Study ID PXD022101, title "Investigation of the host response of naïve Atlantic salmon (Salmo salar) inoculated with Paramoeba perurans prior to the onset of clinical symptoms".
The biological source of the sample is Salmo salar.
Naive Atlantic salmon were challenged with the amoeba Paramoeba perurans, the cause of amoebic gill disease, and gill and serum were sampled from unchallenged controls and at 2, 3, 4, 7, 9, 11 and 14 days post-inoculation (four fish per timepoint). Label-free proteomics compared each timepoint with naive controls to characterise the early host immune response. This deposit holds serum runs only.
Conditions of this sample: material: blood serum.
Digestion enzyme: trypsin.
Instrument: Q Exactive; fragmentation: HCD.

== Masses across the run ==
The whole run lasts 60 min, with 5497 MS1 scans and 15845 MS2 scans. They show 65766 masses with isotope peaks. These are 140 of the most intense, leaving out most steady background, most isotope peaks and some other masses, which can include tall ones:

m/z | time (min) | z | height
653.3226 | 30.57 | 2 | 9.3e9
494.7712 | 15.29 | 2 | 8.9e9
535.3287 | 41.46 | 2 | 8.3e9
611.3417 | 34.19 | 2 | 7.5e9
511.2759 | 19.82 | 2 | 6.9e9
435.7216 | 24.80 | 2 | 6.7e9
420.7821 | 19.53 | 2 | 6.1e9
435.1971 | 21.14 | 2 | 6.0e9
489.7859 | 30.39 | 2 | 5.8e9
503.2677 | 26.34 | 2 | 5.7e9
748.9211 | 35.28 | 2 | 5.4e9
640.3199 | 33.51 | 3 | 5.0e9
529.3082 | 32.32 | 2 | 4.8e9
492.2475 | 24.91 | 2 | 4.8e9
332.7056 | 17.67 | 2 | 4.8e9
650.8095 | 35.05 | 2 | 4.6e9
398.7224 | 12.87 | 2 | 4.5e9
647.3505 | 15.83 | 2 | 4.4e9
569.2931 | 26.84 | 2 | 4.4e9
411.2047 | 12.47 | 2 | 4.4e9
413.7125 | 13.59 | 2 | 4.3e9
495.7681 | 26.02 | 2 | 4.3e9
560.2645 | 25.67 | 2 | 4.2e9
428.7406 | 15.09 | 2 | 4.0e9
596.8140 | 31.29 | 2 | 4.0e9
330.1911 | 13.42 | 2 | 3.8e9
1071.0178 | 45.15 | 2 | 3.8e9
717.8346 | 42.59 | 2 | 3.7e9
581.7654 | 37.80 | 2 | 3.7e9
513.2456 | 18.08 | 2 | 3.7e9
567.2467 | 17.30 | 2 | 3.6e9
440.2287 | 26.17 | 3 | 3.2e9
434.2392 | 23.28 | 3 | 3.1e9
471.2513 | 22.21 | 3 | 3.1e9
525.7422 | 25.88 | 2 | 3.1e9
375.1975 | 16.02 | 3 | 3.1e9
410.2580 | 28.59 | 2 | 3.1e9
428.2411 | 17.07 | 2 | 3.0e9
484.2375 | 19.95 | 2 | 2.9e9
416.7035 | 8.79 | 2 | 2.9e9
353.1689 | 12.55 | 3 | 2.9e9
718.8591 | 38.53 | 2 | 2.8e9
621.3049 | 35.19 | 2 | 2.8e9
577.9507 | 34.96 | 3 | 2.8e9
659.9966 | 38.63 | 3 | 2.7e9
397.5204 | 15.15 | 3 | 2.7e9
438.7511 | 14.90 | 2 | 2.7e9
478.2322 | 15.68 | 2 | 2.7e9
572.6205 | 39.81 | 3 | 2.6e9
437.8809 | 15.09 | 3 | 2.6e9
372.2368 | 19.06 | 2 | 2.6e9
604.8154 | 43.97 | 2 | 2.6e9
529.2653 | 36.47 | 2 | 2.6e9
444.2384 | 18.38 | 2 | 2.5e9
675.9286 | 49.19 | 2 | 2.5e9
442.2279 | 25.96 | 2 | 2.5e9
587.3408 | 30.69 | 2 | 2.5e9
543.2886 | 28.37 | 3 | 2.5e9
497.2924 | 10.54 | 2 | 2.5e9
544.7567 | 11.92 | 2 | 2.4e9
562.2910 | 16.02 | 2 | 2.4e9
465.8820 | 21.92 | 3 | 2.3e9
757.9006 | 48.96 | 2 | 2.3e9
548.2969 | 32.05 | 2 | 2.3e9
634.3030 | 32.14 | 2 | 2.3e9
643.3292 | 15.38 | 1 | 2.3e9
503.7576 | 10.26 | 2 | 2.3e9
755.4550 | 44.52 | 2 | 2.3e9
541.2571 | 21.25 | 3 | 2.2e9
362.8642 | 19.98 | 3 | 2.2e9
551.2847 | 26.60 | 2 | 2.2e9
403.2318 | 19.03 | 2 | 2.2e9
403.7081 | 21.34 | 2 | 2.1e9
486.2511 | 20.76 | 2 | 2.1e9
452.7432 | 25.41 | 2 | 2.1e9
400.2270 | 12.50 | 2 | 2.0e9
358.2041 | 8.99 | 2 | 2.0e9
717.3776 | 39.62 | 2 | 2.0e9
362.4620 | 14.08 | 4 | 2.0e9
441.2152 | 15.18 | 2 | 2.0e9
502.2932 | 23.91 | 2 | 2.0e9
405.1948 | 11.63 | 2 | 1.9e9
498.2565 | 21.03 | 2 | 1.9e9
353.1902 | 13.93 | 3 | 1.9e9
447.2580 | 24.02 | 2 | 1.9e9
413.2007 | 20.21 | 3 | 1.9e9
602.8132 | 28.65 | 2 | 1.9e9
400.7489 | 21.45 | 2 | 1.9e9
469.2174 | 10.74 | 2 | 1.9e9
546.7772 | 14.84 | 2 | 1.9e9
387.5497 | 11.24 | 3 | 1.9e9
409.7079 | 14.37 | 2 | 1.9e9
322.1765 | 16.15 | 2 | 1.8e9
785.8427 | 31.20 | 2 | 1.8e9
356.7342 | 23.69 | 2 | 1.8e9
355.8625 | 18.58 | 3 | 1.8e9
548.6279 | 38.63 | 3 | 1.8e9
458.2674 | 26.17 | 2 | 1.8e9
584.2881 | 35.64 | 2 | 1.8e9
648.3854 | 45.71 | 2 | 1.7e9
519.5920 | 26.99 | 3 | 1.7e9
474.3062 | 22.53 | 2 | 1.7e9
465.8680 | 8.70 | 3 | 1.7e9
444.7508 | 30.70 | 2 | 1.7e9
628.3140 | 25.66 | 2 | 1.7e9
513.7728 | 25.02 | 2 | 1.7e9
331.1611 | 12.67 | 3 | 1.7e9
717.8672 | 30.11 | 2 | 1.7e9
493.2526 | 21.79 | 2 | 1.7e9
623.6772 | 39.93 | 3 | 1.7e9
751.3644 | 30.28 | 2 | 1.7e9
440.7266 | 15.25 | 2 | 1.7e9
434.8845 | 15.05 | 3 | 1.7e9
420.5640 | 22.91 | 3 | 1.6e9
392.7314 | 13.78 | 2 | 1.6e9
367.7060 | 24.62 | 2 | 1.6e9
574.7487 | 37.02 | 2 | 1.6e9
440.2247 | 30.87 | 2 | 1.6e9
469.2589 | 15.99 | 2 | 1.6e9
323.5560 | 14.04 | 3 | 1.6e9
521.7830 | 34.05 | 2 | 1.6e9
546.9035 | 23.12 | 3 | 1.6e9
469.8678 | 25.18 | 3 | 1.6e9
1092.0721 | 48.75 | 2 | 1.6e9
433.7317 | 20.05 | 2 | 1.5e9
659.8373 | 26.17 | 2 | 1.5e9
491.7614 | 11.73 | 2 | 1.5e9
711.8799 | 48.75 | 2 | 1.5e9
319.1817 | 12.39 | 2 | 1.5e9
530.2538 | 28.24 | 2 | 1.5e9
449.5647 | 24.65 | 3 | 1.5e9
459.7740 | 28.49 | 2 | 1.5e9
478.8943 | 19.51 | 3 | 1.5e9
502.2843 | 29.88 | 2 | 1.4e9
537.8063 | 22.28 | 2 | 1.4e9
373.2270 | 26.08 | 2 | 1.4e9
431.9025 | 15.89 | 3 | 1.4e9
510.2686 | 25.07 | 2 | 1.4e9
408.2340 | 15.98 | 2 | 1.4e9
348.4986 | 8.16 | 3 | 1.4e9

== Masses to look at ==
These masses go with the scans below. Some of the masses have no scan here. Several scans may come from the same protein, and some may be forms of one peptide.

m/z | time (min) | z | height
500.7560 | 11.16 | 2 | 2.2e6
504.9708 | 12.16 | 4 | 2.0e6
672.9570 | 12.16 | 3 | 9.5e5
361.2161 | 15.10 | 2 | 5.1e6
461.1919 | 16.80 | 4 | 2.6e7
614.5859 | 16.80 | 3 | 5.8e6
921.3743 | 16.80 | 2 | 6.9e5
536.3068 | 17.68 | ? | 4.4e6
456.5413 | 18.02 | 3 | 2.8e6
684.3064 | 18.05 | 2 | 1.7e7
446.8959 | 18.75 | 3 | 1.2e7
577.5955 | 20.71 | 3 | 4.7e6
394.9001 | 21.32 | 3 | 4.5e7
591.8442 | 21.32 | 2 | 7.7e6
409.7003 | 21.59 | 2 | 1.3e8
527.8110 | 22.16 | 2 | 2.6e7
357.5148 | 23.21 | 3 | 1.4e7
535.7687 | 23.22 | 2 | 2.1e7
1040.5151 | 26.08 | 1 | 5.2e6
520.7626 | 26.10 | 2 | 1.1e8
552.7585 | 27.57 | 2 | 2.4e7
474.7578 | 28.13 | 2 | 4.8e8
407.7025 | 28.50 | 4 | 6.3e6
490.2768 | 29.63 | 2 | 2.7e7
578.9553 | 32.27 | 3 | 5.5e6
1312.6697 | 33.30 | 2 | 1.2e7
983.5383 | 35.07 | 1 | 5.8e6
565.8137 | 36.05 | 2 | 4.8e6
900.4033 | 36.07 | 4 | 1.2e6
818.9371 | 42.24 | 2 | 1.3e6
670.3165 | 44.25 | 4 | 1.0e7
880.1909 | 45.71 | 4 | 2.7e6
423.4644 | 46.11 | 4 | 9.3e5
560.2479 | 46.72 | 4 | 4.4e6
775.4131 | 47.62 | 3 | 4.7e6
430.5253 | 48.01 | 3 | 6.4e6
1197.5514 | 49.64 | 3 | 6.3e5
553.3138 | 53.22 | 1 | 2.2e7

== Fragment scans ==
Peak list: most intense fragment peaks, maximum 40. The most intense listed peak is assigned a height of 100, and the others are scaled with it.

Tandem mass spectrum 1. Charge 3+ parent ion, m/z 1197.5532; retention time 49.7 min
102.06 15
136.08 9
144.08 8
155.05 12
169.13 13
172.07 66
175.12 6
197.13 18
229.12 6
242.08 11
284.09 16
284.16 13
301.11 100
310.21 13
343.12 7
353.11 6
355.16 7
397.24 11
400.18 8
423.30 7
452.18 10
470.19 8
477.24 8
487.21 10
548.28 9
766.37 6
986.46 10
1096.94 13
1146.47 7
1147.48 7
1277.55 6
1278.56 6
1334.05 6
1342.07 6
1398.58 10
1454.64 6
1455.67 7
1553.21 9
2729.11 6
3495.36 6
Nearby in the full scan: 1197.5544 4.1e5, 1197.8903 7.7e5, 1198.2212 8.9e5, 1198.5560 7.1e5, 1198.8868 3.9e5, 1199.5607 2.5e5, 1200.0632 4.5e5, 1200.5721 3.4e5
Match: NGEVSPVLLQYVVGDQTTYEC[Carbamidomethyl]HDGYAFAGSASR (good, 90%)
What each peak is:
m/z 102.06: immonium E
m/z 136.08: immonium Y
m/z 144.08: a_2
m/z 155.05: b_2-NH3
m/z 169.13: int PV-CO
m/z 172.07: b_2
m/z 175.12: y_1
m/z 197.13: int PV
m/z 229.12: int EV
m/z 284.09: b_3-NH3
m/z 284.16: int VSP
m/z 301.11: b_3
m/z 310.21: int PVL
m/z 397.24: int SPVL
m/z 400.18: b_4
m/z 423.30: int PVLL
m/z 470.19: b_5-NH3
m/z 477.24: y_5
m/z 487.21: b_5
m/z 548.28: y_6
m/z 766.37: y_8
m/z 986.46: y_10
m/z 1096.94: y_20++
m/z 1277.55: y_23++
m/z 1398.58: y_13
m/z 1454.64: y_26++

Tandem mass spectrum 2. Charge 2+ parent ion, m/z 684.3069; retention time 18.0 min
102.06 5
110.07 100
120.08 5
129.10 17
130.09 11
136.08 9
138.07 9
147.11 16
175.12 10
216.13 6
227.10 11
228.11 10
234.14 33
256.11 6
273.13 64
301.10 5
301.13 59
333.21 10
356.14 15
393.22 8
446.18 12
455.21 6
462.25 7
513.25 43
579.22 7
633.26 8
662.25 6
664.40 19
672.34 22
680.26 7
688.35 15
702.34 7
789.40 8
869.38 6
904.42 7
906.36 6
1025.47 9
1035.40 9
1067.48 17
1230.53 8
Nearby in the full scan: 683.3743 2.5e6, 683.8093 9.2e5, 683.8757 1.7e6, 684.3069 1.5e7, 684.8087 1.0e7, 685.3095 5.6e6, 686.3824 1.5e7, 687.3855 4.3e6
Match: HYYDTPEEVSK (firm, 99%)
What each peak is:
m/z 102.06: immonium E
m/z 110.07: immonium H
m/z 129.10: y_1-H2O
m/z 130.09: y_1-NH3
m/z 136.08: immonium Y
m/z 147.11: y_1
m/z 216.13: y_2-H2O
m/z 227.10: int PE
m/z 234.14: y_2
m/z 273.13: a_2
m/z 301.13: b_2
m/z 333.21: y_3
m/z 356.14: int PEE
m/z 446.18: b_3-H2O
m/z 455.21: int PEEV
m/z 462.25: y_4
m/z 579.22: b_4
m/z 662.25: b_5-H2O
m/z 680.26: b_5
m/z 688.35: y_6
m/z 789.40: y_7
m/z 904.42: y_8
m/z 906.36: b_7
m/z 1035.40: b_8
m/z 1067.48: y_9
m/z 1230.53: y_10

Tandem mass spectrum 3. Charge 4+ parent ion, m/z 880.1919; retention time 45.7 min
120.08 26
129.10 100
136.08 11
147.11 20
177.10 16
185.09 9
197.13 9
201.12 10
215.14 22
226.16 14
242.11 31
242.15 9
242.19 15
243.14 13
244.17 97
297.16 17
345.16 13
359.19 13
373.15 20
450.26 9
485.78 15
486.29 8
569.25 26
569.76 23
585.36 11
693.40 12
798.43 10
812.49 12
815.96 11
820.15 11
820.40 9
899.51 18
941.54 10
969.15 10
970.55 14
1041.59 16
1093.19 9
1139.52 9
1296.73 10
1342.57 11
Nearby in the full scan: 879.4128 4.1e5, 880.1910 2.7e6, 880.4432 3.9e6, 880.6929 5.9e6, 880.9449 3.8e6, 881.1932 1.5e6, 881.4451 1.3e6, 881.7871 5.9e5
Match: KLPSGMPSSLETFYGDHNDISSIAAGDLKELPK (good, 90%)
What each peak is:
m/z 120.08: immonium F
m/z 129.10: y_1-H2O
m/z 136.08: immonium Y
m/z 147.11: y_1
m/z 226.16: y_2-H2O
m/z 242.11: int PSG
m/z 242.15: b_5++
m/z 242.19: b_2
m/z 244.17: y_2
m/z 359.19: int SSIA
m/z 373.15: int PSGM
m/z 450.26: y_8++
m/z 485.78: y_9++
m/z 486.29: y_4
m/z 798.43: b_8
m/z 899.51: y_8
m/z 970.55: y_9
m/z 1041.59: y_10

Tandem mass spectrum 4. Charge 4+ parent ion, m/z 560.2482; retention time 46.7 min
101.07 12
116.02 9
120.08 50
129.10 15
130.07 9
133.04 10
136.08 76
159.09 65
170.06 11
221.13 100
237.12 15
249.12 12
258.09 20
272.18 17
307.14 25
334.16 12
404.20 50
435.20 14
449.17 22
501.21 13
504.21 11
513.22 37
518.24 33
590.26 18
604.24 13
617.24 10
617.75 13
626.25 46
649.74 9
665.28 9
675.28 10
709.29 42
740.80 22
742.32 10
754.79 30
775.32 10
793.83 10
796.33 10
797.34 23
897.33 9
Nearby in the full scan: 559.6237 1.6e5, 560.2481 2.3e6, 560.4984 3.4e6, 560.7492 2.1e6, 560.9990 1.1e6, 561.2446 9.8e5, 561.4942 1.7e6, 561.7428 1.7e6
Match: not identified

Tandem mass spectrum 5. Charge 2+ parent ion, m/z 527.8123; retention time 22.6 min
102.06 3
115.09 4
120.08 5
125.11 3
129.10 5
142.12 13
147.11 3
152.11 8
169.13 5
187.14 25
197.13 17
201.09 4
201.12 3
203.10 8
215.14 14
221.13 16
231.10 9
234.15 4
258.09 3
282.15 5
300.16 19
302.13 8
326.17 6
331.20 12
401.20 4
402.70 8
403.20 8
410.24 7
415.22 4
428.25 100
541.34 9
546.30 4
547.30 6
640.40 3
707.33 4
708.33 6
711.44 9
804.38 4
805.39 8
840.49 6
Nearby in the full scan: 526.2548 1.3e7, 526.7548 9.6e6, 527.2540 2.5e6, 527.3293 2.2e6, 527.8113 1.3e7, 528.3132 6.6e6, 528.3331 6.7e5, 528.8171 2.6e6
Match: LTEAVIPPSK (firm, 99%)
What each peak is:
m/z 102.06: immonium E
m/z 129.10: y_1-H2O
m/z 147.11: y_1
m/z 187.14: a_2
m/z 197.13: b_2-H2O
m/z 201.09: int EA
m/z 203.10: int TE-CO
m/z 215.14: b_2
m/z 231.10: int TE
m/z 234.15: y_2
m/z 282.15: int PPS
m/z 300.16: int EAV
m/z 302.13: int TEA
m/z 326.17: b_3-H2O
m/z 331.20: y_3
m/z 401.20: int TEAV
m/z 410.24: y_4-H2O
m/z 415.22: b_4
m/z 428.25: y_4
m/z 541.34: y_5
m/z 640.40: y_6
m/z 711.44: y_7
m/z 840.49: y_8

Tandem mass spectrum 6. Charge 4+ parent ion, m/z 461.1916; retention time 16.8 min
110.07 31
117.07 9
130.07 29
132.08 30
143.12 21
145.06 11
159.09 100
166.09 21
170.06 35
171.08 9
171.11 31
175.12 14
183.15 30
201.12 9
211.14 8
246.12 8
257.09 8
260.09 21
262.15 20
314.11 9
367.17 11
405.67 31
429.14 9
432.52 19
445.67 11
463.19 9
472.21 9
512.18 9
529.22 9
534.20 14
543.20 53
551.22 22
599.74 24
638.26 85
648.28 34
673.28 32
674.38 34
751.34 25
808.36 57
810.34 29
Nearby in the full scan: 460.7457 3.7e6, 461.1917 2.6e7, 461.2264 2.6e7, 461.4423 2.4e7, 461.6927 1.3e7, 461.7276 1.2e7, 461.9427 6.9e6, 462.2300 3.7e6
Match: WSGDTPIC[Carbamidomethyl]DHGSGHC[Carbamidomethyl]R (firm, 99%)
What each peak is:
m/z 110.07: immonium H
m/z 117.07: int SG-CO
m/z 145.06: int SG
m/z 159.09: immonium W
m/z 175.12: y_1
m/z 183.15: int PI-CO
m/z 211.14: int PI
m/z 246.12: a_2
m/z 260.09: int SGD
m/z 405.67: y_7++
m/z 432.52: y_11+++
m/z 463.19: y_8++
m/z 472.21: y_3
m/z 529.22: y_4
m/z 534.20: y_9-H2O++
m/z 543.20: y_9++
m/z 599.74: y_10++
m/z 648.28: y_11++
m/z 673.28: y_6
m/z 810.34: y_7
Probable second peptide in the scan: LGLSC[Carbamidomethyl]ESR [z=2] - b_2 171.11, y_2 262.15, y_4 551.22, y_5 638.26, y_6 751.34, y_7 808.36

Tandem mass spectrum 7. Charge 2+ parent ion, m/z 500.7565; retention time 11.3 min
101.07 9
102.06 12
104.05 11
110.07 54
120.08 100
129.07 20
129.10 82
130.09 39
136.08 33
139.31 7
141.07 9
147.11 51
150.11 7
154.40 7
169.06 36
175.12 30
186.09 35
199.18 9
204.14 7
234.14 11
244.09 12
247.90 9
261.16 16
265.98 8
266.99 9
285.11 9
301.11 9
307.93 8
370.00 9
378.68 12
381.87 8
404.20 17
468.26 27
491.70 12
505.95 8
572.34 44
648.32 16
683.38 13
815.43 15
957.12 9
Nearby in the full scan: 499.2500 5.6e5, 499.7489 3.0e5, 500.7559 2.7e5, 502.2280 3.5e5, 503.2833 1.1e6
Match: GQDQPTLNK (firm, 98%)
What each peak is:
m/z 101.07: immonium Q
m/z 129.10: y_1-H2O
m/z 130.09: y_1-NH3
m/z 147.11: y_1
m/z 169.06: b_2-NH3
m/z 186.09: b_2
m/z 261.16: y_2
m/z 301.11: b_3
m/z 572.34: y_5
m/z 683.38: y_6-NH3
m/z 815.43: y_7

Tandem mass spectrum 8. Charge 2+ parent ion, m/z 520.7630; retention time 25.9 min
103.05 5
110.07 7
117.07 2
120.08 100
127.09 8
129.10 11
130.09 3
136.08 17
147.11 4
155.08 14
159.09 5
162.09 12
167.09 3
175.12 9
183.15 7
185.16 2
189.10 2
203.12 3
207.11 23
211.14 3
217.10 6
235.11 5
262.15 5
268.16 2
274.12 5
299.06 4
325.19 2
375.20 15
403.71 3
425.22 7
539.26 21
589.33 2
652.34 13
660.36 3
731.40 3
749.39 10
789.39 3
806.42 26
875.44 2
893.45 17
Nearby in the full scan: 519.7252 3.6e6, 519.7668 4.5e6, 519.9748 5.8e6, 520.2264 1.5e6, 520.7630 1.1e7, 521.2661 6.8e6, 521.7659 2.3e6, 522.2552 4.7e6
Match: FSGPLNYSR (firm, 99%)
What each peak is:
m/z 120.08: immonium F
m/z 127.09: int GP-CO
m/z 136.08: immonium Y
m/z 155.08: int GP
m/z 175.12: y_1
m/z 183.15: int PL-CO
m/z 207.11: a_2
m/z 211.14: int PL
m/z 217.10: b_2-H2O
m/z 235.11: b_2
m/z 262.15: y_2
m/z 268.16: int GPL
m/z 274.12: b_3-H2O
m/z 325.19: int PLN
m/z 375.20: y_6++
m/z 403.71: y_7++
m/z 425.22: y_3
m/z 539.26: y_4
m/z 652.34: y_5
m/z 749.39: y_6
m/z 789.39: y_7-NH3
m/z 806.42: y_7
m/z 875.44: y_8-H2O
m/z 893.45: y_8

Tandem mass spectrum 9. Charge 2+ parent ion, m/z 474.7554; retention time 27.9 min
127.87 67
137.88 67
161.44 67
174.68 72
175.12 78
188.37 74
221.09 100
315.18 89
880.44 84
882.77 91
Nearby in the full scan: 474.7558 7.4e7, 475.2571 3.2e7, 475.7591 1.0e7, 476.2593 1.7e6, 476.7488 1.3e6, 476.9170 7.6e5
Match: no confident match

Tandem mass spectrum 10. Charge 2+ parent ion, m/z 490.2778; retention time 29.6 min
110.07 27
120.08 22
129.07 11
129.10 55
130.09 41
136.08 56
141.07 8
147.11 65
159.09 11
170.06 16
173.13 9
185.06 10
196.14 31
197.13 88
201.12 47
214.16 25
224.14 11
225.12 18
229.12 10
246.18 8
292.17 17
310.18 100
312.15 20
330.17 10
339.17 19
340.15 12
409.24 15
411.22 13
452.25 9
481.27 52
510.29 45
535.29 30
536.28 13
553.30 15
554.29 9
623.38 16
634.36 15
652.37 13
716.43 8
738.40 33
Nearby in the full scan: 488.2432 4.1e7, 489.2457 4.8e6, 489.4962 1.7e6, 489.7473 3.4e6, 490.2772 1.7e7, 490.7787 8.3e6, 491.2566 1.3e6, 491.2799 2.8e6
Match: QLDITVYK (firm, 99%)
What each peak is:
m/z 129.10: y_1-H2O
m/z 130.09: y_1-NH3
m/z 136.08: immonium Y
m/z 147.11: y_1
m/z 173.13: int TV-CO
m/z 201.12: int TV
m/z 214.16: a_2
m/z 224.14: b_2-H2O
m/z 225.12: b_2-NH3
m/z 229.12: int LD
m/z 292.17: y_2-H2O
m/z 310.18: y_2
m/z 312.15: int DIT-H2O
m/z 330.17: int DIT
m/z 339.17: b_3-H2O
m/z 340.15: b_3-NH3
m/z 409.24: y_3
m/z 452.25: b_4-H2O
m/z 481.27: p-H2O++
m/z 510.29: y_4
m/z 553.30: b_5-H2O
m/z 623.38: y_5
m/z 652.37: b_6-H2O
m/z 738.40: y_6

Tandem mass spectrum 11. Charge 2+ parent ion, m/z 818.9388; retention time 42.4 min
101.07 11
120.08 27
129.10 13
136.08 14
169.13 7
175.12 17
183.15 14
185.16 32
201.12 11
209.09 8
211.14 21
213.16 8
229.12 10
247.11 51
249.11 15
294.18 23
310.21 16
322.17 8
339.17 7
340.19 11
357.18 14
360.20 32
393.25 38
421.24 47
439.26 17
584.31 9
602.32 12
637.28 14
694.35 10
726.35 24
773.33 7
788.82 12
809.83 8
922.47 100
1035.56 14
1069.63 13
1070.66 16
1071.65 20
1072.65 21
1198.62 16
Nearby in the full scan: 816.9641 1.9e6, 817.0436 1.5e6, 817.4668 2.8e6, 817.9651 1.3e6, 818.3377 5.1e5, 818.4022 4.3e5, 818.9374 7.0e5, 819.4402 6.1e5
Match: EPLVYIPVPGPDGQR (firm, 99%)
What each peak is:
m/z 101.07: immonium Q
m/z 136.08: immonium Y
m/z 175.12: y_1
m/z 183.15: int PL-CO
m/z 185.16: int LV-CO
m/z 209.09: b_2-H2O
m/z 211.14: int PL
m/z 213.16: int LV
m/z 294.18: int PVP
m/z 310.21: int PLV
m/z 322.17: b_3-H2O
m/z 340.19: b_3
m/z 360.20: y_3
m/z 421.24: b_4-H2O
m/z 439.26: b_4
m/z 584.31: b_5-H2O
m/z 602.32: b_5
m/z 726.35: y_7
m/z 922.47: y_9
m/z 1035.56: y_10
m/z 1198.62: y_11

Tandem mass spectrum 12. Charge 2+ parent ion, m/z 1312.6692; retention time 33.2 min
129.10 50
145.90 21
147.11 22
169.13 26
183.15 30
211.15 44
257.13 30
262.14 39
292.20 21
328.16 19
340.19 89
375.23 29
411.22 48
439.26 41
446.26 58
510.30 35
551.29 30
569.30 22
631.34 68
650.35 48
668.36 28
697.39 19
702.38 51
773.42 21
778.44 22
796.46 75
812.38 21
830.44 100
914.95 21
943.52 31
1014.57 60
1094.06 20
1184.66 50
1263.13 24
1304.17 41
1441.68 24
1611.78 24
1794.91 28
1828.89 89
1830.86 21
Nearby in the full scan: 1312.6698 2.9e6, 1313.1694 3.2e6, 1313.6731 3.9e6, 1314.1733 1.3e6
Match: unknown

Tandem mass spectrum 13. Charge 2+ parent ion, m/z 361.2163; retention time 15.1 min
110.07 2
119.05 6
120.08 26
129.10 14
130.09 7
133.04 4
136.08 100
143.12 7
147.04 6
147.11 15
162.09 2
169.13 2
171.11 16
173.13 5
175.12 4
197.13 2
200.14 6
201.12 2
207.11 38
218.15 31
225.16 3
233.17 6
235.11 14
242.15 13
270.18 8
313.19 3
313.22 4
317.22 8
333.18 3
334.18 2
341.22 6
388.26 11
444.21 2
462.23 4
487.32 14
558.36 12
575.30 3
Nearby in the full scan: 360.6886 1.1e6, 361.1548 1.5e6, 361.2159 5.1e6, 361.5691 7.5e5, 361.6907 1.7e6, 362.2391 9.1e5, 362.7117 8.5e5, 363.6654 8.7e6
Match: YVAAVAK (tentative, 45%) or YAVAVAK (tentative, 45%)
What each peak is, assuming the first:
m/z 129.10: y_1-H2O
m/z 130.09: y_1-NH3
m/z 136.08: immonium Y
m/z 143.12: int VA-CO
m/z 147.11: y_1
m/z 171.11: int VA
m/z 200.14: y_2-H2O
m/z 201.12: y_2-NH3
m/z 218.15: y_2
m/z 242.15: int VAA
m/z 313.19: int AAVA
m/z 317.22: y_3
m/z 334.18: b_3
m/z 341.22: int VAAV
m/z 388.26: y_4
m/z 558.36: y_6

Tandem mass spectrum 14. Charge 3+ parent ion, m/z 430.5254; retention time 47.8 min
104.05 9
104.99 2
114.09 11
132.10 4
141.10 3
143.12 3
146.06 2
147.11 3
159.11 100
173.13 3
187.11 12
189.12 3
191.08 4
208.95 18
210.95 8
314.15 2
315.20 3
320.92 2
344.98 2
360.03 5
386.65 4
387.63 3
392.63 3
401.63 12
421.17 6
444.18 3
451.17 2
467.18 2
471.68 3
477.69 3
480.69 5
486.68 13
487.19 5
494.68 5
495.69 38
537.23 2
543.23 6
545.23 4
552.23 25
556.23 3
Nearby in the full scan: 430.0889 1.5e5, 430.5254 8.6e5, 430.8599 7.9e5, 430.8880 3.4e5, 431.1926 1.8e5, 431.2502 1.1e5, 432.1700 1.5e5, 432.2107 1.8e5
Match: SVMSLTDSELGL with a calcium ion in place of two protons (+37.947 Da); the site is not settled (tentative, 40%)
What each peak is:
m/z 104.05: immonium M
m/z 114.09: y_1-H2O
m/z 132.10: y_1
m/z 159.11: a_2
m/z 187.11: b_2
m/z 189.12: y_2
m/z 556.23: y_5

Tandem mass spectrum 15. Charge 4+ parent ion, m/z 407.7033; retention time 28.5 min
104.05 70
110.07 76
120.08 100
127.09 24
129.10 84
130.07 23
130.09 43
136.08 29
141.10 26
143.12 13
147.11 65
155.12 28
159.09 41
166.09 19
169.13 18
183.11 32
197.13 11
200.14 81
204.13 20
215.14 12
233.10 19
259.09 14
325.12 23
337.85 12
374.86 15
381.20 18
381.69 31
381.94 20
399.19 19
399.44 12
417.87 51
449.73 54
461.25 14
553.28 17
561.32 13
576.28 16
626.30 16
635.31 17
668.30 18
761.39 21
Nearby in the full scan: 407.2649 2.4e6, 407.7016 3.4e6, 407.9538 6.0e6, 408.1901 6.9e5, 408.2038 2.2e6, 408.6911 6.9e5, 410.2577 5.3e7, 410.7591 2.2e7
Match: NLMEEIHGKDWQK (firm, 99%)
What each peak is:
m/z 104.05: immonium M
m/z 110.07: immonium H
m/z 129.10: y_1-H2O
m/z 130.09: y_1-NH3
m/z 147.11: y_1
m/z 159.09: immonium W
m/z 200.14: a_2
m/z 259.09: int EE
m/z 337.85: y_8+++
m/z 381.20: y_6++
m/z 449.73: y_7++
m/z 461.25: y_3
m/z 576.28: y_4
m/z 626.30: y_10-H2O++
m/z 635.31: y_10++
m/z 761.39: y_6

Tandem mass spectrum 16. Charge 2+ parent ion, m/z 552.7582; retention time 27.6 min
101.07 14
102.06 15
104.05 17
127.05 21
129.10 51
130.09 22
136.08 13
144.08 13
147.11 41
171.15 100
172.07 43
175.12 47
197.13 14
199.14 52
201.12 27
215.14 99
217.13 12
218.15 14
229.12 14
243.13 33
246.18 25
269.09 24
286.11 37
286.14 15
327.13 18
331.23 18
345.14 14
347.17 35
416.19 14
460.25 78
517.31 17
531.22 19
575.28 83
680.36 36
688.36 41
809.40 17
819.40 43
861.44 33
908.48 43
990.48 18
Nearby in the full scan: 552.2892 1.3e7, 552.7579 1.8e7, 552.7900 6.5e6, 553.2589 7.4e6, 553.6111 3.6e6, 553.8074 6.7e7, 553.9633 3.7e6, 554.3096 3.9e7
Match: NGNMLDIGDR (firm, 99%)
What each peak is:
m/z 104.05: immonium M
m/z 144.08: a_2
m/z 172.07: b_2
m/z 175.12: y_1
m/z 269.09: b_3-NH3
m/z 286.11: b_3
m/z 347.17: y_3
m/z 416.19: int GNML
m/z 460.25: y_4
m/z 575.28: y_5
m/z 688.36: y_6
m/z 819.40: y_7

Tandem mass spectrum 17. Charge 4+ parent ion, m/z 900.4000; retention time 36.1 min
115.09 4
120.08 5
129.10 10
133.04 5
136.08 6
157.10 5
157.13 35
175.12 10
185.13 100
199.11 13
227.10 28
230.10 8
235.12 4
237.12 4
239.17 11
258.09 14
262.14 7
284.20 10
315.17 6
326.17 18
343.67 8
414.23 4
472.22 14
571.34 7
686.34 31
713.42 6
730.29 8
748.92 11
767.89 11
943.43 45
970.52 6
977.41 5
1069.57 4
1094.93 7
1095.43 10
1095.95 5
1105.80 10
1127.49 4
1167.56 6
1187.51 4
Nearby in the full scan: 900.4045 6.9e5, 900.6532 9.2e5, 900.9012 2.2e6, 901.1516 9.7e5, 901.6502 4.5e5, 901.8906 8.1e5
Match: LAVPEVYC[Carbamidomethyl]DASSKPEPHTESC[Carbamidomethyl]NPSPC[Carbamidomethyl]PPMWR (tentative, 60%)
What each peak is:
m/z 133.04: immonium C(cam)
m/z 136.08: immonium Y
m/z 157.13: a_2
m/z 175.12: y_1
m/z 185.13: b_2
m/z 199.11: int PE-CO
m/z 227.10: int PE
m/z 230.10: int PC[Carbamidomethyl]-CO
m/z 235.12: int PH
m/z 258.09: int PC[Carbamidomethyl]
m/z 284.20: b_3
m/z 326.17: int VPE
m/z 343.67: y_5++
m/z 472.22: y_7++
m/z 686.34: y_5
m/z 943.43: y_7
m/z 1105.80: y_28+++

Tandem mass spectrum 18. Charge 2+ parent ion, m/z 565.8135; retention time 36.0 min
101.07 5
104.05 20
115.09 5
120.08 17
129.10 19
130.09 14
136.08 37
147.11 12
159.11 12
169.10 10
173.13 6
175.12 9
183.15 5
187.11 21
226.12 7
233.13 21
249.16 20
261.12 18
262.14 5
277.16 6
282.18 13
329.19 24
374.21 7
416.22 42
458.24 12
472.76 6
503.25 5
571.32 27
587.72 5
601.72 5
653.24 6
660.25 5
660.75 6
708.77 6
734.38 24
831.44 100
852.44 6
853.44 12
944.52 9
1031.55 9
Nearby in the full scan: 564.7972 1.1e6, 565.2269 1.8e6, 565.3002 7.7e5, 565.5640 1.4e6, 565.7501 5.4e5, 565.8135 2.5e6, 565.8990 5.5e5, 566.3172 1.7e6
Match: VSLPYLEGPR (firm, 99%)
What each peak is:
m/z 136.08: immonium Y
m/z 159.11: a_2
m/z 169.10: b_2-H2O
m/z 175.12: y_1
m/z 187.11: b_2
m/z 233.13: int PY-CO
m/z 261.12: int PY
m/z 277.16: y_5-H2O++
m/z 282.18: b_3-H2O
m/z 329.19: y_3
m/z 374.21: int LPY
m/z 416.22: y_7++
m/z 458.24: y_4
m/z 472.76: y_8++
m/z 503.25: int PYLE
m/z 571.32: y_5
m/z 734.38: y_6
m/z 831.44: y_7
m/z 944.52: y_8
m/z 1031.55: y_9

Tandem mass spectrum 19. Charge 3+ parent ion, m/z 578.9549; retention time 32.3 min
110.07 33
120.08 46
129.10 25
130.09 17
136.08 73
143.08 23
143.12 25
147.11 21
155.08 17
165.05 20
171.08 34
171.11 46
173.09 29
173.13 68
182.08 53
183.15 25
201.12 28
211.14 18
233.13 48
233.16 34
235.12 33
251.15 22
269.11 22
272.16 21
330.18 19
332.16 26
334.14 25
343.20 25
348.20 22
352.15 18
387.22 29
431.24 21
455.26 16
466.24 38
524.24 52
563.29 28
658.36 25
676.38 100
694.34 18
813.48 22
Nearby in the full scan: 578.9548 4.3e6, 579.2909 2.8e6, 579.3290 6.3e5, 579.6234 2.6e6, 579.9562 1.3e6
Match: unassigned

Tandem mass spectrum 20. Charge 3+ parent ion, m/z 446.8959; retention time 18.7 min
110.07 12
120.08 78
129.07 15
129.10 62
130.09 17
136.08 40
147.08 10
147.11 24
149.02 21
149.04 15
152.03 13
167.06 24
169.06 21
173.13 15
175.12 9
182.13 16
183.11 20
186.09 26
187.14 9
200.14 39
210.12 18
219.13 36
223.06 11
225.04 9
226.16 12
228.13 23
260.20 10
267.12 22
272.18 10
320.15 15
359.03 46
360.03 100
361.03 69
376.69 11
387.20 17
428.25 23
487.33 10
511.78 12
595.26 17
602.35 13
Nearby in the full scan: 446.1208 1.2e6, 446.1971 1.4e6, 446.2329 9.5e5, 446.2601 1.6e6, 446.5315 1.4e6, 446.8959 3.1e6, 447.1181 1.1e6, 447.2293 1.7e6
Match: GQMYEKDVQIK (firm, 99%)
What each peak is:
m/z 129.10: y_1-H2O
m/z 130.09: y_1-NH3
m/z 136.08: immonium Y
m/z 147.11: y_1
m/z 169.06: b_2-NH3
m/z 186.09: b_2
m/z 260.20: y_2
m/z 487.33: y_4
m/z 511.78: y_8++
m/z 602.35: y_5

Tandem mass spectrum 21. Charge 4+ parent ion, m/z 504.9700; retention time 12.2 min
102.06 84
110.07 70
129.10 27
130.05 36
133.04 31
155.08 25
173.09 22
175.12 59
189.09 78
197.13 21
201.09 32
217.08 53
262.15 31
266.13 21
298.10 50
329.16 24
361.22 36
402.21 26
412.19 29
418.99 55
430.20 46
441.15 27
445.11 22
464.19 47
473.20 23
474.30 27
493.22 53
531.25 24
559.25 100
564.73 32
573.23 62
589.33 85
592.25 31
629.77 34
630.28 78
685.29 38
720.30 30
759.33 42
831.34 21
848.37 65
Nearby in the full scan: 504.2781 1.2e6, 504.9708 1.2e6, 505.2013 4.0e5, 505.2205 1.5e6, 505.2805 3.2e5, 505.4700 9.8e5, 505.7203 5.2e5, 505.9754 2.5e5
Match: GRDTEAELC[Carbamidomethyl]HQQQC[Carbamidomethyl]ER (firm, 99%)
What each peak is:
m/z 102.06: immonium E
m/z 110.07: immonium H
m/z 133.04: immonium C(cam)
m/z 173.09: int EA-CO
m/z 175.12: y_1
m/z 189.09: int DT-CO
m/z 201.09: int EA
m/z 217.08: int DT
m/z 266.13: int HQ
m/z 298.10: int C[Carbamidomethyl]H
m/z 329.16: b_3
m/z 402.21: a_4
m/z 412.19: b_4-H2O
m/z 430.20: b_4
m/z 464.19: y_3
m/z 493.22: y_7++
m/z 531.25: a_5
m/z 559.25: b_5
m/z 564.73: y_8-NH3++
m/z 573.23: y_8++
m/z 592.25: y_4
m/z 629.77: y_9++
m/z 630.28: b_6
m/z 685.29: y_10-H2O++
m/z 720.30: y_5
m/z 759.33: b_7
m/z 831.34: y_6-NH3
m/z 848.37: y_6

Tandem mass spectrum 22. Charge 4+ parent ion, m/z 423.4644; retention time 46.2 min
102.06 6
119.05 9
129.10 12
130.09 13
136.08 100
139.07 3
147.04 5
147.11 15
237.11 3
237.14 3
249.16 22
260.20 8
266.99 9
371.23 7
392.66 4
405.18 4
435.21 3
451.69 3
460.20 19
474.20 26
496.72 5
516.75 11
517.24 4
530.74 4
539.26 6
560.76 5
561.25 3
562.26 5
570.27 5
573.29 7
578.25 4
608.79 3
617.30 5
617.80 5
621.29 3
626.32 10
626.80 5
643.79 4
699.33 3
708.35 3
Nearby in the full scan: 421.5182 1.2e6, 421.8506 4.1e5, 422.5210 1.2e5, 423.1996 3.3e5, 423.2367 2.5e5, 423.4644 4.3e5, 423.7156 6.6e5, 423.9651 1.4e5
Match: YLYLQNNLIEEIK plus a calcium ion in place of two protons (+37.947 Da), site not determined (tentative, 40%)
What each peak is:
m/z 102.06: immonium E
m/z 129.10: y_1-H2O
m/z 130.09: y_1-NH3
m/z 136.08: immonium Y
m/z 147.11: y_1
m/z 249.16: a_2
m/z 260.20: y_2
m/z 371.23: y_3-H2O
m/z 560.76: y_9-H2O++
m/z 561.25: y_9-NH3++
m/z 617.30: y_10-H2O++
m/z 617.80: y_10-NH3++
m/z 626.32: y_10++
m/z 699.33: y_11-NH3++

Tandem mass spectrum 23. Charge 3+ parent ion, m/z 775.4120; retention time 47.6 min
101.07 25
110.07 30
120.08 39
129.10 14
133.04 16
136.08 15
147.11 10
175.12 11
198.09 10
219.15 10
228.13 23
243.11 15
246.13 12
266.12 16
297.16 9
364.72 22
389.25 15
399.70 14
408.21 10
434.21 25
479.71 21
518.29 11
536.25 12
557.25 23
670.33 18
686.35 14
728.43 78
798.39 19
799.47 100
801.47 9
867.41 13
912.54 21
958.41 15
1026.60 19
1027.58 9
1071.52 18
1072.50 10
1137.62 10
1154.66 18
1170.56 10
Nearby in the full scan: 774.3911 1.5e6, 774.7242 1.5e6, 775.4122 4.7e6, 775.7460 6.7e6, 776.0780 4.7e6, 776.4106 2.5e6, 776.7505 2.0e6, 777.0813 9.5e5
Match: HQYQLQC[Carbamidomethyl]LVQNIAPIETLR (firm, 99%)
What each peak is:
m/z 101.07: immonium Q
m/z 110.07: immonium H
m/z 133.04: immonium C(cam)
m/z 136.08: immonium Y
m/z 175.12: y_1
m/z 228.13: int VQ
m/z 243.11: int QN
m/z 266.12: b_2
m/z 364.72: y_6++
m/z 389.25: y_3
m/z 399.70: b_6++
m/z 479.71: b_7++
m/z 518.29: y_4
m/z 536.25: b_8++
m/z 557.25: b_4
m/z 670.33: b_5
m/z 728.43: y_6
m/z 798.39: b_6
m/z 799.47: y_7
m/z 912.54: y_8
m/z 958.41: b_7
m/z 1026.60: y_9
m/z 1071.52: b_8
m/z 1137.62: y_10-NH3
m/z 1154.66: y_10
m/z 1170.56: b_9

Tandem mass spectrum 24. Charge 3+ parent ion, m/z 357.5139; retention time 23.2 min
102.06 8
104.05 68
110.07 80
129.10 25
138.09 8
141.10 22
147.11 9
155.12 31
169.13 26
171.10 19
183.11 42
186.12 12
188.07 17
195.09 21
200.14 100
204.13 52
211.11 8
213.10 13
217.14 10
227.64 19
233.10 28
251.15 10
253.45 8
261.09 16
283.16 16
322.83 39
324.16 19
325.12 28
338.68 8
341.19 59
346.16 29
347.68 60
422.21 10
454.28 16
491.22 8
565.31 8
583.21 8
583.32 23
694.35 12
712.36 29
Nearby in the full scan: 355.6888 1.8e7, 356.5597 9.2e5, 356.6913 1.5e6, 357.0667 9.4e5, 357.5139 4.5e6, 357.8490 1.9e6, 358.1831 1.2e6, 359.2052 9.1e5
Against scan 15, the neutral mass is about 557.26 Da lighter. Shared peaks include that scan's y_1. Moved by the same mass, divided by the ion's charge: that scan's y_6 to 204.13 (y_2 here), y_7++ to 171.10 (y_3++ here).
Match: NLMEEIHGK (firm, 99%)
What each peak is:
m/z 102.06: immonium E
m/z 104.05: immonium M
m/z 110.07: immonium H
m/z 129.10: y_1-H2O
m/z 147.11: y_1
m/z 171.10: y_3++
m/z 186.12: y_2-H2O
m/z 195.09: int HG
m/z 200.14: a_2
m/z 204.13: y_2
m/z 211.11: b_2-NH3
m/z 227.64: y_4++
m/z 233.10: int ME-CO
m/z 251.15: int IH
m/z 261.09: int ME
m/z 283.16: y_5-H2O++
m/z 341.19: y_3
m/z 347.68: y_6-H2O++
m/z 422.21: y_7++
m/z 454.28: y_4
m/z 565.31: y_5-H2O
m/z 583.32: y_5
m/z 694.35: y_6-H2O
m/z 712.36: y_6

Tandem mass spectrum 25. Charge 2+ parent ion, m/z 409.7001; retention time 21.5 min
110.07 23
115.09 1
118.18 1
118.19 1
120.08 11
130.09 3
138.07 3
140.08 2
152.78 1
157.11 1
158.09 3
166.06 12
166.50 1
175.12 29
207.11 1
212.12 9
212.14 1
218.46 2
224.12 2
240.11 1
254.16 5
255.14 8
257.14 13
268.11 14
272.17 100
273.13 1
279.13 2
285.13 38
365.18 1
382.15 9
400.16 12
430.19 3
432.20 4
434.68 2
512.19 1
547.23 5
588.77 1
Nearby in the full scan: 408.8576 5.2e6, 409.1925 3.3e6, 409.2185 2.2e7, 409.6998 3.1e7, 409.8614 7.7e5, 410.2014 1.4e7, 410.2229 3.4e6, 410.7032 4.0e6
Match: MSRGDPR (tentative, 40%)
What each peak is:
m/z 157.11: y_1-H2O
m/z 158.09: y_1-NH3
m/z 175.12: y_1
m/z 254.16: y_2-H2O
m/z 255.14: y_2-NH3
m/z 272.17: y_2
m/z 432.20: b_4
m/z 547.23: b_5

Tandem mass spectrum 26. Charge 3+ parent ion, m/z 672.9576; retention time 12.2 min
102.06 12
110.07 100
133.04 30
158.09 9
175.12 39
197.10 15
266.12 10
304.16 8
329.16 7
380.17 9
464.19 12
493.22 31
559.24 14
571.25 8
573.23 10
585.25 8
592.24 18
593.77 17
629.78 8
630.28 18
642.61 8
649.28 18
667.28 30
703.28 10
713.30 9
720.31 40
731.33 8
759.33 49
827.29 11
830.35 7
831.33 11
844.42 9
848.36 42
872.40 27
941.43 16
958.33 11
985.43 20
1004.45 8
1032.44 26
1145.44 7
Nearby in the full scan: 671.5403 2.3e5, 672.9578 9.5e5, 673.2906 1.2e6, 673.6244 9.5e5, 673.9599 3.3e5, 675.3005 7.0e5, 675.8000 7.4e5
The same neutral mass as scan 21, in a different charge state and at about the same time. Shared peaks include scan 21's y_1, y_3, y_4, y_5, y_6, y_7++, y_8++ and y_9++.
Match: GRDTEAELC[Carbamidomethyl]HQQQC[Carbamidomethyl]ER (firm, 99%)
What each peak is:
m/z 102.06: immonium E
m/z 110.07: immonium H
m/z 133.04: immonium C(cam)
m/z 158.09: y_1-NH3
m/z 175.12: y_1
m/z 197.10: b_2-NH3
m/z 266.12: int HQ
m/z 304.16: y_2
m/z 329.16: b_3
m/z 380.17: b_7++
m/z 464.19: y_3
m/z 493.22: y_7++
m/z 559.24: b_5
m/z 573.23: y_8++
m/z 585.25: b_10++
m/z 592.24: y_4
m/z 629.78: y_9++
m/z 630.28: b_6
m/z 649.28: b_11++
m/z 667.28: p-NH3+++
m/z 703.28: y_5-NH3
m/z 713.30: b_12++
m/z 720.31: y_5
m/z 731.33: a_7
m/z 759.33: b_7
m/z 830.35: y_6-H2O
m/z 831.33: y_6-NH3
m/z 844.42: a_8
m/z 848.36: y_6
m/z 872.40: b_8
m/z 985.43: y_7
m/z 1032.44: b_9
m/z 1145.44: y_8

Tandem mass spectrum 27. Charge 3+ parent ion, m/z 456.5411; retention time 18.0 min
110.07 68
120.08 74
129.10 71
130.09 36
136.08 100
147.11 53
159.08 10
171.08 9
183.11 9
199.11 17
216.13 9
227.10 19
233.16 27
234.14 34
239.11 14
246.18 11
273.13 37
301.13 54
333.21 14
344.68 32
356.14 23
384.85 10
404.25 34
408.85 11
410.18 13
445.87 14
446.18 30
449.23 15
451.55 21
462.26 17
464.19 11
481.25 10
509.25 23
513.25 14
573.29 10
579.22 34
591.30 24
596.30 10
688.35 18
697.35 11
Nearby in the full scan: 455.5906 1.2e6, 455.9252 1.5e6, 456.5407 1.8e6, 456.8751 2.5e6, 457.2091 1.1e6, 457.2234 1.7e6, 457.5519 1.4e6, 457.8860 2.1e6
The same neutral mass as scan 2, in a different charge state and at about the same time. The peaks in common include scan 2's b_2, b_4, y_1, y_2, y_3, y_4 and y_6.
Match: HYYDTPEEVSK (firm, 99%)
What each peak is:
m/z 110.07: immonium H
m/z 129.10: y_1-H2O
m/z 130.09: y_1-NH3
m/z 136.08: immonium Y
m/z 147.11: y_1
m/z 199.11: int TP
m/z 216.13: y_2-H2O
m/z 227.10: int PE
m/z 234.14: y_2
m/z 273.13: a_2
m/z 301.13: b_2
m/z 333.21: y_3
m/z 344.68: y_6++
m/z 356.14: int PEE
m/z 446.18: b_3-H2O
m/z 462.26: y_4
m/z 464.19: b_3
m/z 573.29: y_5-H2O
m/z 579.22: b_4
m/z 591.30: y_5
m/z 688.35: y_6

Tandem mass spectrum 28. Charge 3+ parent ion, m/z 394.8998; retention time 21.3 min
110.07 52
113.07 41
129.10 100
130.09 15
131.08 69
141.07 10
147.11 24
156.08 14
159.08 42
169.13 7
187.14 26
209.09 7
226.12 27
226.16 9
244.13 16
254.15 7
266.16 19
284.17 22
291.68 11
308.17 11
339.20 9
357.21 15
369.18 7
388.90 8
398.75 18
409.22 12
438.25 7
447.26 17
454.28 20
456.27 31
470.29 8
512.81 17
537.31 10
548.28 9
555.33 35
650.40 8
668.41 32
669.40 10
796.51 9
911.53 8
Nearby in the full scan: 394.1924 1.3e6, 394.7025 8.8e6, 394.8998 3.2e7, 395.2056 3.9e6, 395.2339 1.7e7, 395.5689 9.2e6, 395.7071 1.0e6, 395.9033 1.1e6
Match: GTIDKLTGLHK (firm, 99%)
What each peak is:
m/z 110.07: immonium H
m/z 129.10: y_1-H2O
m/z 130.09: y_1-NH3
m/z 131.08: a_2
m/z 141.07: b_2-H2O
m/z 147.11: y_1
m/z 159.08: b_2
m/z 244.13: int DK
m/z 254.15: b_3-H2O
m/z 266.16: y_2-H2O
m/z 284.17: y_2
m/z 308.17: int GLH
m/z 357.21: int IDK
m/z 369.18: b_4-H2O
m/z 388.90: p-H2O+++
m/z 398.75: y_7++
m/z 409.22: int TGLH
m/z 447.26: y_8-H2O++
m/z 454.28: y_4
m/z 456.27: y_8++
m/z 470.29: int IDKL
m/z 512.81: y_9++
m/z 537.31: y_5-H2O
m/z 555.33: y_5
m/z 650.40: y_6-H2O
m/z 668.41: y_6
m/z 796.51: y_7
m/z 911.53: y_8

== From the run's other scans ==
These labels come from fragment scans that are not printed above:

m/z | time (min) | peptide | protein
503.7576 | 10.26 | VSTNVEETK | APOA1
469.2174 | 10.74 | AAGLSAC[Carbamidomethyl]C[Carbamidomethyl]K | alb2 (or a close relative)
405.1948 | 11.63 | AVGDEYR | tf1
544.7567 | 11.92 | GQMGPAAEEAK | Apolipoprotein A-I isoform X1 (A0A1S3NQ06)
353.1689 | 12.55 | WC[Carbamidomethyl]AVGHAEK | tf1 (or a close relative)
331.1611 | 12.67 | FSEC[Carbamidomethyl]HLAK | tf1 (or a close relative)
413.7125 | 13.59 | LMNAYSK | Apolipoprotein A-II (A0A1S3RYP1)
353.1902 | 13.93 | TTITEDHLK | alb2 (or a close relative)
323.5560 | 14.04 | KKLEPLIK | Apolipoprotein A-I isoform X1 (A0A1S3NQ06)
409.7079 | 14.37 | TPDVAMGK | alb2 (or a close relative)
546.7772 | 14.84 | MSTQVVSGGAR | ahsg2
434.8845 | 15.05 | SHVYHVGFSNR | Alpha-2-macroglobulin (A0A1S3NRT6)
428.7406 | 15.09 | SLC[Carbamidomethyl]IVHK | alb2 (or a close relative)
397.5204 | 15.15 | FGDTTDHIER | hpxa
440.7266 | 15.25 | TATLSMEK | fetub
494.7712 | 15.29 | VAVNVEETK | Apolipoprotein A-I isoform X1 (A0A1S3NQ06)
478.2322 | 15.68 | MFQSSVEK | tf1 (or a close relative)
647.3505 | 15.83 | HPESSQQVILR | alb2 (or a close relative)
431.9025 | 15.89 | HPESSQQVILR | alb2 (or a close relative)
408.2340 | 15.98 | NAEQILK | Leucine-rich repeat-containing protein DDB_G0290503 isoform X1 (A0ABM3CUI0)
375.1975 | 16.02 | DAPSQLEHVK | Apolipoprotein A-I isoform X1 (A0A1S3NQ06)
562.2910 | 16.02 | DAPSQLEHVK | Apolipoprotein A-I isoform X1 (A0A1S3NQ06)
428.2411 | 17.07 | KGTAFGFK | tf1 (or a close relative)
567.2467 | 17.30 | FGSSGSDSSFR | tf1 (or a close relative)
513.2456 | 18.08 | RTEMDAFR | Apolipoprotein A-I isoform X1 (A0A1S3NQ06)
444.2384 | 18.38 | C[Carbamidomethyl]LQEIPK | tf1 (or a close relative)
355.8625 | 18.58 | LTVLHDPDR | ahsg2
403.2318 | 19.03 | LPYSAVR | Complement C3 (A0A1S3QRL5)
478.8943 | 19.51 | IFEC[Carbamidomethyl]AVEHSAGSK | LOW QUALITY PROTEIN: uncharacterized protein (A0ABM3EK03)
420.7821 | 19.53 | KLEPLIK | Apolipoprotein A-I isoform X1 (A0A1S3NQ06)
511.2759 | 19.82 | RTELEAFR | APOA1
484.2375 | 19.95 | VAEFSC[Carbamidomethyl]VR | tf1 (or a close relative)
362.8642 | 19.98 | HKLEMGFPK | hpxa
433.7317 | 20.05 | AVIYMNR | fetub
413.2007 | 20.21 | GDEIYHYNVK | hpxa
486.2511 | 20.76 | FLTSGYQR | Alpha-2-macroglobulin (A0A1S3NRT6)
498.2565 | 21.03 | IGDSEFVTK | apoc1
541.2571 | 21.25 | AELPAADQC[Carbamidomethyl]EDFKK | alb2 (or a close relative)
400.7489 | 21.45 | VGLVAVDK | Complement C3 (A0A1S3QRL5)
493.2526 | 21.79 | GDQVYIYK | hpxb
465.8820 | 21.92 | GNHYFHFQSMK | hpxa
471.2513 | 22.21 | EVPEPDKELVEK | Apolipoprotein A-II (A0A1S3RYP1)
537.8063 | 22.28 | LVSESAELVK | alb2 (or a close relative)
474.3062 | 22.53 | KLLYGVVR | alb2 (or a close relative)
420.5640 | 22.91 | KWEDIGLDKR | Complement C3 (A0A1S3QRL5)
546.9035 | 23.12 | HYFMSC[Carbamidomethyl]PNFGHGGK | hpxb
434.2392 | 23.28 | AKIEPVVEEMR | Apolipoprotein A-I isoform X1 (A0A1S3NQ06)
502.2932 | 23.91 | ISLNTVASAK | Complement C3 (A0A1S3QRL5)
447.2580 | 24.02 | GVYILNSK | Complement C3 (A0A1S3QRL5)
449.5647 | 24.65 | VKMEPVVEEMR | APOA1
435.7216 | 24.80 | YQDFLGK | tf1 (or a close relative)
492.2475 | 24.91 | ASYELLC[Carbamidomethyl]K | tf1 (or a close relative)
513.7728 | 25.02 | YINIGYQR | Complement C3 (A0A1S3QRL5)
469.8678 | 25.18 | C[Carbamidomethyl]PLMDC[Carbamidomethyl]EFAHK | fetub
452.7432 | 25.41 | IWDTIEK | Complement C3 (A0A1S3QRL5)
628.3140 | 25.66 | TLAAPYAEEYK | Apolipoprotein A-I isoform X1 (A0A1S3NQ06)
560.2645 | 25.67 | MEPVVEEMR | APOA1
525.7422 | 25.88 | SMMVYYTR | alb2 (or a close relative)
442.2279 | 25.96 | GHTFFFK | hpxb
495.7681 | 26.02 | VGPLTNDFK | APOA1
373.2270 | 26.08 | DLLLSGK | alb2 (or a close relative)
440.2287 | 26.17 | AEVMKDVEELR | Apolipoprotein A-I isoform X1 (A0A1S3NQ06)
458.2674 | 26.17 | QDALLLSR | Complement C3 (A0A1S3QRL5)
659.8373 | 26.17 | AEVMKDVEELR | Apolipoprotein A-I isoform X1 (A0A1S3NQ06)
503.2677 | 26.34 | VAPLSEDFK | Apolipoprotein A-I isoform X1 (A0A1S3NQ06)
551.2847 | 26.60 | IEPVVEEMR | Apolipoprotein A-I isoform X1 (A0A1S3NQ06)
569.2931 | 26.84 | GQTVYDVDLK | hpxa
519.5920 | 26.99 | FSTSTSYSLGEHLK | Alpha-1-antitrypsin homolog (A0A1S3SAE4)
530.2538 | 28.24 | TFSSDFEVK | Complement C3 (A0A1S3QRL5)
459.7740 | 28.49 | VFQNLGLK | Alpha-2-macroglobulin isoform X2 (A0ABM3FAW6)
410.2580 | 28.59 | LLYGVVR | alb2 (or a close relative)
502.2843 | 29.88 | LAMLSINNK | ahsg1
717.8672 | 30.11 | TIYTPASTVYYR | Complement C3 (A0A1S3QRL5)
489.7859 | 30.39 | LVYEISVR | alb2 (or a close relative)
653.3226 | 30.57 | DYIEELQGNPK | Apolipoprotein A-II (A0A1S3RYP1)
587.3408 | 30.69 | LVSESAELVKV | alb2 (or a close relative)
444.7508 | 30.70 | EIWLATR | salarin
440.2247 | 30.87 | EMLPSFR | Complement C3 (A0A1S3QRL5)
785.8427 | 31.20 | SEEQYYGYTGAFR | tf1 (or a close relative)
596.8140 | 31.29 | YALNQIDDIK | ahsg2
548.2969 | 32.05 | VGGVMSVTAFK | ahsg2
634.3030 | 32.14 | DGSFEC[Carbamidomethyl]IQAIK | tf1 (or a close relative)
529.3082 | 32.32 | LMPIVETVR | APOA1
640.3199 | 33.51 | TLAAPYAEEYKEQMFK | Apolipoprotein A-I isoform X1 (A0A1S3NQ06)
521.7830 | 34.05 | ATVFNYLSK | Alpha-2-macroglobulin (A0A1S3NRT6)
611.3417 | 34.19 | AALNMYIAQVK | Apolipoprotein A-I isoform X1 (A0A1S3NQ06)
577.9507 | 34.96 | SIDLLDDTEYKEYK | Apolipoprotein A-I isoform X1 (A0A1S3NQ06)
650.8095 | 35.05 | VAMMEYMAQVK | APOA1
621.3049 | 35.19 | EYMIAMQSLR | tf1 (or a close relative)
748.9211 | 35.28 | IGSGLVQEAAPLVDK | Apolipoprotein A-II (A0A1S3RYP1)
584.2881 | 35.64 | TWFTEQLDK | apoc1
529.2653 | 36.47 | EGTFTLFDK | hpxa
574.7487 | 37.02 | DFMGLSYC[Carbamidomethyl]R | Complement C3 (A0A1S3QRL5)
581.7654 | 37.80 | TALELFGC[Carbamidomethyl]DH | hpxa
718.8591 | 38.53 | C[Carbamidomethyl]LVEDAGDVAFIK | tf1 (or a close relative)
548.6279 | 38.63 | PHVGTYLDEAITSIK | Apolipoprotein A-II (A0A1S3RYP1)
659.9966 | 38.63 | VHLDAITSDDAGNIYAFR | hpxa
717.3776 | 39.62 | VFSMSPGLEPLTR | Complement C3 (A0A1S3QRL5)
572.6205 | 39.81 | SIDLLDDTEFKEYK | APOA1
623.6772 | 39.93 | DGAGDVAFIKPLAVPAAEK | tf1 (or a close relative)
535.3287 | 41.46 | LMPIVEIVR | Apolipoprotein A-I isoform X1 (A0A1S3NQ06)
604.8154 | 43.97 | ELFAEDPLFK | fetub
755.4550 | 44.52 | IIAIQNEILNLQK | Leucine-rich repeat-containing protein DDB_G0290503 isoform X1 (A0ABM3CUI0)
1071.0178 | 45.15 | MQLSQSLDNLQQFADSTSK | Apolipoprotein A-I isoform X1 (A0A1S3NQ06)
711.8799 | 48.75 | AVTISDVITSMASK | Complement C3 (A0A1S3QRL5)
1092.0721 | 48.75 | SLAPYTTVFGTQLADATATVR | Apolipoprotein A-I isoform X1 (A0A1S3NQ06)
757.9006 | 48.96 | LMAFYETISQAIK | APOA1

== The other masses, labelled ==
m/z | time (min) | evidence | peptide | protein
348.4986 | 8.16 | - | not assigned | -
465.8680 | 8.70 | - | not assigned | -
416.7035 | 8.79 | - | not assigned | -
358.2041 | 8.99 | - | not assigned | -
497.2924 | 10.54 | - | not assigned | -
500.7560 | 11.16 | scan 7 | GQDQPTLNK | adamts13
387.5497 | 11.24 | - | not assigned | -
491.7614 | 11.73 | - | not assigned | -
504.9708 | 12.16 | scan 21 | GRDTEAELC[Carbamidomethyl]HQQQC[Carbamidomethyl]ER | adamts13
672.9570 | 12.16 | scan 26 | GRDTEAELC[Carbamidomethyl]HQQQC[Carbamidomethyl]ER | adamts13
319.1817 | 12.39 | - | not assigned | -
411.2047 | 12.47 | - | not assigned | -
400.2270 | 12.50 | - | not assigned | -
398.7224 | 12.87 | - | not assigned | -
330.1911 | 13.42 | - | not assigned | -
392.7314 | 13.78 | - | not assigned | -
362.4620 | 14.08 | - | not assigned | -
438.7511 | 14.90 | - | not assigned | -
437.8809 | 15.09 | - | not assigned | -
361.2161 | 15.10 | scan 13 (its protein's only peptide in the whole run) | YVAAVAK (only a guess) | Gypsy retrotransposon integrase-like protein 1 (A0ABM3DY49), if the peptide is right (rests on one peptide)
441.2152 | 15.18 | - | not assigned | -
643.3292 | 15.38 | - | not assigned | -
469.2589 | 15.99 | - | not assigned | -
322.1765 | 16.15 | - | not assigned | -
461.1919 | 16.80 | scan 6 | WSGDTPIC[Carbamidomethyl]DHGSGHC[Carbamidomethyl]R | C3/C5 convertase (A0A1S3LZP4)
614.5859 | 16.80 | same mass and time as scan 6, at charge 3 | WSGDTPIC[Carbamidomethyl]DHGSGHC[Carbamidomethyl]R | C3/C5 convertase (A0A1S3LZP4)
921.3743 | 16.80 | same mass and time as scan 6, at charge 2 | WSGDTPIC[Carbamidomethyl]DHGSGHC[Carbamidomethyl]R | C3/C5 convertase (A0A1S3LZP4)
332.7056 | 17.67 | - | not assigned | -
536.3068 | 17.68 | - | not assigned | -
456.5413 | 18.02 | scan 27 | HYYDTPEEVSK | C3/C5 convertase (A0A1S3LZP4)
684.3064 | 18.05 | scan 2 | HYYDTPEEVSK | C3/C5 convertase (A0A1S3LZP4)
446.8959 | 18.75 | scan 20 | GQMYEKDVQIK | C3/C5 convertase (A0A1S3LZP4)
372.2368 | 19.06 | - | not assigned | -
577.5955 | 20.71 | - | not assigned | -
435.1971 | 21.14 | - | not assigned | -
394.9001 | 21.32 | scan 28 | GTIDKLTGLHK | lum
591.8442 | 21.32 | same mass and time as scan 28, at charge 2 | GTIDKLTGLHK | lum
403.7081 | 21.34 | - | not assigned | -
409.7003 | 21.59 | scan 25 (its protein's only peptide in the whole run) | MSRGDPR (only a guess) | Serrate RNA effector molecule homolog isoform X1 (A0A1S3LRH5), if the peptide is right (rests on one peptide)
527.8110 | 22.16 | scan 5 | LTEAVIPPSK | lum
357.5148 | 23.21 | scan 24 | NLMEEIHGK | C3/C5 convertase (A0A1S3LZP4)
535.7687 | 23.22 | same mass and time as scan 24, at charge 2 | NLMEEIHGK | C3/C5 convertase (A0A1S3LZP4)
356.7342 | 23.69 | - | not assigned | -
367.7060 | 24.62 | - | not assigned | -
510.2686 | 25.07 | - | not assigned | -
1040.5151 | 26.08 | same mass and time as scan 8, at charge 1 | FSGPLNYSR | lum
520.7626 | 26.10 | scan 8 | FSGPLNYSR | lum
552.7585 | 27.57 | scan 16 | NGNMLDIGDR | C3/C5 convertase (A0A1S3LZP4)
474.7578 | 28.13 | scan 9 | not assigned | -
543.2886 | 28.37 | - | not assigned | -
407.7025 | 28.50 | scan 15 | NLMEEIHGKDWQK | C3/C5 convertase (A0A1S3LZP4)
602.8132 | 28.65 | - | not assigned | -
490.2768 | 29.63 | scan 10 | QLDITVYK | Vascular cell adhesion protein 1-like isoform X1 (A0ABM3CJ42)
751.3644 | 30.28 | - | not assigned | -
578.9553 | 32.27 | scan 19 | not assigned | -
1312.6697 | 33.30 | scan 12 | not assigned | -
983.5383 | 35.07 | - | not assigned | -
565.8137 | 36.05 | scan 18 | VSLPYLEGPR | il-1racp
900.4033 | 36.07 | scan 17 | LAVPEVYC[Carbamidomethyl]DASSKPEPHTESC[Carbamidomethyl]NPSPC[Carbamidomethyl]PPMWR (uncertain) | adamts13, if the peptide is right
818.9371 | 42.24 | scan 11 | EPLVYIPVPGPDGQR | fn1a
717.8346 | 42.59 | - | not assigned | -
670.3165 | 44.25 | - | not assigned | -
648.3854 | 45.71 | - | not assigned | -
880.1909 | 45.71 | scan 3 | KLPSGMPSSLETFYGDHNDISSIAAGDLKELPK | lum
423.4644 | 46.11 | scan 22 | YLYLQNNLIEEIK, carrying a calcium ion in place of two protons (+37.947 Da) at an undetermined site (only a guess) | lum, if the peptide is right
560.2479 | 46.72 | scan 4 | not assigned | -
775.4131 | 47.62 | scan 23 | HQYQLQC[Carbamidomethyl]LVQNIAPIETLR | Vascular cell adhesion protein 1-like isoform X1 (A0ABM3CJ42)
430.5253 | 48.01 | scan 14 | SVMSLTDSELGL + a calcium ion in place of two protons (+37.947 Da) (site open) (only a guess) | Leucine-rich alpha-2-glycoprotein isoform X1 (A0A1S3M888), if the peptide is right
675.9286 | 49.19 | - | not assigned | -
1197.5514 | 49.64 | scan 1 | NGEVSPVLLQYVVGDQTTYEC[Carbamidomethyl]HDGYAFAGSASR | C3/C5 convertase (A0A1S3LZP4)
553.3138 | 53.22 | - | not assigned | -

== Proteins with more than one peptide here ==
- Scans 1, 2, 6, 15, 16, 20, 24 and 27: 7 peptides of C3/C5 convertase (LOC106569366, A0A1S3LZP4). These scans cover residues 99-131, 139-154, 165-174, 210-220, 390-402 and 621-631 of its 753 residues.
- Scans 3, 5, 8 and 28: 4 peptides of Lumican (lum, A0A1S3N0Y4). These scans cover residues 130-140, 148-157, 220-252 and 319-327 of its 360 residues. Scan 22 may belong here too.
- Scans 7, 21 and 26: 2 peptides of A disintegrin and metalloproteinase with thrombospondin motifs 13 (adamts13, A0A1S3NJZ7). These scans cover residues 552-567 and 1004-1012 of its 1555 residues. Scan 17 may belong here too.
- Scans 10 and 23: 2 peptides of Vascular cell adhesion protein 1-like isoform X1 (LOC106595424, A0ABM3CJ42). These scans cover residues 96-103 and 123-141 of its 330 residues.